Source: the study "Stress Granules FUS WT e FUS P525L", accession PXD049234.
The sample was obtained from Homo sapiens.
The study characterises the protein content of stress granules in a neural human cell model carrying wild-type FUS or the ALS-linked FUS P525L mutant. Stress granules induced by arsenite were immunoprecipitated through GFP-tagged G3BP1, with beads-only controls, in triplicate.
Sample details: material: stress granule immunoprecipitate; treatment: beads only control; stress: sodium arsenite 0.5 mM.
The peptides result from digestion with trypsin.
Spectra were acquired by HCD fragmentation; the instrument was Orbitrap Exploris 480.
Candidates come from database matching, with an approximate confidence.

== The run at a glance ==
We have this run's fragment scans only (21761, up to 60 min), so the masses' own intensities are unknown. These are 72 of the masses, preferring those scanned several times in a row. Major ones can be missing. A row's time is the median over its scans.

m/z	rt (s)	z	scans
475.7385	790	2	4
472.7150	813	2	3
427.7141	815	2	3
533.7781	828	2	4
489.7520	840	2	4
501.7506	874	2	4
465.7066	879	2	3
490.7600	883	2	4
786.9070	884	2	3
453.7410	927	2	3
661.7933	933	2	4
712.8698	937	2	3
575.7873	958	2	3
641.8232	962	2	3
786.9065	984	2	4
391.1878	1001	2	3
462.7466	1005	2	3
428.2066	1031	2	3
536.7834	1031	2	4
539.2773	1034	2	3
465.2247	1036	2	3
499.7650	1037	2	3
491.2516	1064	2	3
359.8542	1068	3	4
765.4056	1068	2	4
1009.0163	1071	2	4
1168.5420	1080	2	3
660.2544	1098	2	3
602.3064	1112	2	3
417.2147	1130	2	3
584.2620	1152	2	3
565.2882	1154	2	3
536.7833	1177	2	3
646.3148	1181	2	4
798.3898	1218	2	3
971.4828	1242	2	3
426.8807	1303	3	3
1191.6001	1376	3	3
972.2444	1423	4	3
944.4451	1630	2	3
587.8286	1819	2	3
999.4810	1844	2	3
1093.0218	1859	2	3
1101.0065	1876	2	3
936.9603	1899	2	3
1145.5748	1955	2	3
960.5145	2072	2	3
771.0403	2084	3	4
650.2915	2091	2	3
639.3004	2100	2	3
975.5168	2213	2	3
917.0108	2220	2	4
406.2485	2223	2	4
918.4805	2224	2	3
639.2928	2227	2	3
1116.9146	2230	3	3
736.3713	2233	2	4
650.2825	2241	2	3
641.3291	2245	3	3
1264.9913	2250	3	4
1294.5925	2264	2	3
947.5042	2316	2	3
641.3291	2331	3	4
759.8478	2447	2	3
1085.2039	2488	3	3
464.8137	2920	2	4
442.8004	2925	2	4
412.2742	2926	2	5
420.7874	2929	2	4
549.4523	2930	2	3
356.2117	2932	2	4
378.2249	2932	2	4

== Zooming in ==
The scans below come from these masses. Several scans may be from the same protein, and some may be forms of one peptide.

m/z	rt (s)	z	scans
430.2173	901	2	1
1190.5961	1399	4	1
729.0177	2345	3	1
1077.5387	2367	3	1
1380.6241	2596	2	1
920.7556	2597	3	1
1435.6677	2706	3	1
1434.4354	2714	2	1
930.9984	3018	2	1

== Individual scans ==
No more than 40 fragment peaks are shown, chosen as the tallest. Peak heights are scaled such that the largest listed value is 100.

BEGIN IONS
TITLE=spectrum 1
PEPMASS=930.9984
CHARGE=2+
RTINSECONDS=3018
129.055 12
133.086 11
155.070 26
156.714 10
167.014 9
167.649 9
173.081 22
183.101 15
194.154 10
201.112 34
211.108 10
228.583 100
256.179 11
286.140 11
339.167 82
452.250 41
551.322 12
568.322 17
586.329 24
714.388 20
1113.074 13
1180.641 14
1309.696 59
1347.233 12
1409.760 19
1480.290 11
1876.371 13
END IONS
Sequence: (pyro)-QVQLEKTELKMDFLR (confidence 90%)
Fragment assignments:
339.17,b3
452.25,b4
211.11,b2

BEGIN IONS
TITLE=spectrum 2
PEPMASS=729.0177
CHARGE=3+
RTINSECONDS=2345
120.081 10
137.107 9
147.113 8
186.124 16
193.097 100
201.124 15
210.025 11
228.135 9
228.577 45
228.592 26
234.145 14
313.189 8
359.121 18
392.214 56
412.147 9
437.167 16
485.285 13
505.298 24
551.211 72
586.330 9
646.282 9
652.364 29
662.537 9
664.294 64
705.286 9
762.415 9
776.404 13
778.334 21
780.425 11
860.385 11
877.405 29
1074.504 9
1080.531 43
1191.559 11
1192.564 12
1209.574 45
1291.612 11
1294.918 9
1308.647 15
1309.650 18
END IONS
Sequence: LGEDNINVVEGNEQFISASK plus a sodium ion in place of a proton (+21.982 Da), site not determined (confidence 90%)
Fragment assignments:
551.21,b5
664.29,b6
392.21,y4
1209.57,y11
1080.53,y10
652.36,y6
877.41,b8
505.30,y5
778.33,b7
1309.65,y12 13C
437.17,b4
1308.65,y12
201.12,int IS
234.15,y2
1192.56,y11-H2O 13C
1191.56,y11-H2O
780.43,y7
860.39,b8-NH3
1291.61,y12-NH3
120.08,imm. F
228.14,int NI
762.42,y7-H2O
646.28,b6-H2O
313.19,int NVV
147.11,y1

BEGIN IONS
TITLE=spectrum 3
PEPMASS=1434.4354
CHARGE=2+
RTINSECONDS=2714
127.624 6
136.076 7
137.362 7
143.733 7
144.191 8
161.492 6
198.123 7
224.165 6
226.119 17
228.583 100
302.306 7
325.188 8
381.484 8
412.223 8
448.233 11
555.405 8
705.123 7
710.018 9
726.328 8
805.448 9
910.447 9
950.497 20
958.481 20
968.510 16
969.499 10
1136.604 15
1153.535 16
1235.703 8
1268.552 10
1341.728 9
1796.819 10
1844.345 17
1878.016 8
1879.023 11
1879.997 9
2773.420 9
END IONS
Sequence: no peptide assigned

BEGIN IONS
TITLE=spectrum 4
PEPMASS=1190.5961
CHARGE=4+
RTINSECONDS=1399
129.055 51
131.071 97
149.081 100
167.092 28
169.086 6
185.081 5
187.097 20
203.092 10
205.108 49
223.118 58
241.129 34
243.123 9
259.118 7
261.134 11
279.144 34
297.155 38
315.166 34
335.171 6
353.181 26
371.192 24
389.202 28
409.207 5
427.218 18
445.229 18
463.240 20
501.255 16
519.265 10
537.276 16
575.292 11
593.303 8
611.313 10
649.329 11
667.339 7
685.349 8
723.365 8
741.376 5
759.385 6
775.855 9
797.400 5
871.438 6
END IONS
Sequence: FLDALELSQSPMLLELM(ox)TEVLC(cam)REQQHVMEELFQSSFRR via the M+3 peak (confidence 20%) or FLDALELSQSPMLLELMTEVLC(cam)REQQHVM(ox)EELFQSSFRR via the M+3 peak (confidence 20%) or FLDALELSQSPM(ox)LLELMTEVLC(cam)REQQHVMEELFQSSFRR via the M+3 peak (confidence 15%)
Fragment assignments for the first candidate:
871.44,b8-H2O

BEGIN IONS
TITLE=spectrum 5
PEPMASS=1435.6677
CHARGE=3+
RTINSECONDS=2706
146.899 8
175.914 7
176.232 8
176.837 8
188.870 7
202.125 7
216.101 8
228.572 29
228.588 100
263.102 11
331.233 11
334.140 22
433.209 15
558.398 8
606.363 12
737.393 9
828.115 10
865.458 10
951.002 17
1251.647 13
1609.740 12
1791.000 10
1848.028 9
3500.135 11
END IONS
Sequence: DFAVYGLENEYQEEGQLLGQFTYDQDGESLQMFQALK via the M+1 peak (confidence 85%)
Fragment assignments:
334.14,b3
433.21,b4
1251.65,y11
1609.74,y14
606.36,y5
331.23,y3
263.10,b2
865.46,y7
737.39,y6

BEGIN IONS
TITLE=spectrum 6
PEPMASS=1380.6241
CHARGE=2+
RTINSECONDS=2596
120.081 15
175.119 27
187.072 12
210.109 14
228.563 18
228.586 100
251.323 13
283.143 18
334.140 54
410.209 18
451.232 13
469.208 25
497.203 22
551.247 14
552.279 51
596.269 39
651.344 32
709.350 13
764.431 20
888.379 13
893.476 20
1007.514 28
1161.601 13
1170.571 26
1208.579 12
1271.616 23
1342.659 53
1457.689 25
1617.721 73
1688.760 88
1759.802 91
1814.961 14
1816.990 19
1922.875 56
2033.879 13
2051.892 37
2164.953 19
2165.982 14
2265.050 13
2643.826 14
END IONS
Sequence: GEFYVIEYAAC(cam)DATYNEIVTFER (confidence 99%)
Fragment assignments:
1759.80,y15
1688.76,y14
1617.72,y13
1922.88,y16
334.14,b3
1342.66,y11
552.28,y4
596.27,b5
2051.89,y17
651.34,y5
1007.51,y8
175.12,y1
1170.57,y9
1457.69,y12
469.21,a4
1271.62,y10
497.20,b4
893.48,y7
764.43,y6
2164.95,y18
410.21,int FYV
120.08,imm. F
2165.98,y18 13C
709.35,b6
451.23,y3
2033.88,y17-H2O
187.07,b2

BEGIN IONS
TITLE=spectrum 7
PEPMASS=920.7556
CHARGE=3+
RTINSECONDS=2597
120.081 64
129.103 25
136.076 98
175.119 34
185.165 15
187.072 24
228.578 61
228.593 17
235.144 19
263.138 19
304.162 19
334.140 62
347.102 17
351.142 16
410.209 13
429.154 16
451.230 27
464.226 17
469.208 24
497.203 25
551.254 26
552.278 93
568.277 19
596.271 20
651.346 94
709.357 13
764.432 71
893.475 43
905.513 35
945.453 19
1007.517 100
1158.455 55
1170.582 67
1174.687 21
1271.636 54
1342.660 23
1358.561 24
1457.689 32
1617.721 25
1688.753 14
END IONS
The same neutral mass as scan 6, at another charge and at about the same time. Recurring here: that scan's y7, y8, y9, y10, y11, y12, y13 and y14.
Sequence: GEFYVIEYAAC(cam)DATYNEIVTFER (confidence 99%)
Fragment assignments:
1007.52,y8
136.08,imm. Y
651.35,y5
552.28,y4
764.43,y6
1170.58,y9
120.08,imm. F
334.14,b3
1271.64,y10
893.48,y7
175.12,y1
1457.69,y12
451.23,y3
497.20,b4
1617.72,y13
469.21,a4
187.07,b2
1342.66,y11
596.27,b5
263.14,int YV
304.16,y2
568.28,a5
235.14,int YV-CO
347.10,int AC(cam)D
1688.75,y14
410.21,int FYV
709.36,b6

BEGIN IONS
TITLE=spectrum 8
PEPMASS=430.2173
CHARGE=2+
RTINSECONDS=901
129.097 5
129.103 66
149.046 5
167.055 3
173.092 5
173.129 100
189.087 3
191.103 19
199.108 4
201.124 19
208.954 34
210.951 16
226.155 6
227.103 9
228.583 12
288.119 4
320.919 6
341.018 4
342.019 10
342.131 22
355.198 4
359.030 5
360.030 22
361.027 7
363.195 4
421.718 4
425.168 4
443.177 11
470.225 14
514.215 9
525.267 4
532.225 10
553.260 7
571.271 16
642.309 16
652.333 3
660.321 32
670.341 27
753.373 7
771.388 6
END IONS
Sequence: KPEDTNR (confidence 90%)
Fragment assignments:
571.27,b5
470.23,b4
227.10,b4-NH3++
553.26,b5-H2O
226.16,b2
355.20,b3
421.72,parent-NH3++

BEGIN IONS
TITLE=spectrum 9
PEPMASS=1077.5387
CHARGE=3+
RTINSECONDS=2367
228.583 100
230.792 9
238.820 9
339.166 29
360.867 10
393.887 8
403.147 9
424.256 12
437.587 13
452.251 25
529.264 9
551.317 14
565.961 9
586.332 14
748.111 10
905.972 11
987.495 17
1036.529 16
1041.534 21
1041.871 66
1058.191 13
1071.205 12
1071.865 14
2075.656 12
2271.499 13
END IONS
Sequence: unassigned

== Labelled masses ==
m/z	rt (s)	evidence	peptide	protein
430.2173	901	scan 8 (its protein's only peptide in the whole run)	KPEDTNR	ILK (rests on one peptide)
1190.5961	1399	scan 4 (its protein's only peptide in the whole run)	FLDALELSQSPMLLELM(ox)TEVLC(cam)REQQHVMEELFQSSFRR via the M+3 peak (only a guess)	PRKDC, if the peptide is right (rests on one peptide)
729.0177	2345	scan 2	LGEDNINVVEGNEQFISASK with a sodium ion in place of a proton (+21.982 Da) (unlocalised)	PRSS1 of Bos taurus, a contaminant
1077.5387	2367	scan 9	unknown	-
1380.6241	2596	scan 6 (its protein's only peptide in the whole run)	GEFYVIEYAAC(cam)DATYNEIVTFER	FXR1 (rests on one peptide)
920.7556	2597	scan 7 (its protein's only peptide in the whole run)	GEFYVIEYAAC(cam)DATYNEIVTFER	FXR1 (rests on one peptide)
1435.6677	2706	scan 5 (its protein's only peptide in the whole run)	DFAVYGLENEYQEEGQLLGQFTYDQDGESLQMFQALK via the M+1 peak	SUN1 (rests on one peptide)
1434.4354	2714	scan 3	unknown	-
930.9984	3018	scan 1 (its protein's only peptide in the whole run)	(pyro)-QVQLEKTELKMDFLR	DACH1 (rests on one peptide)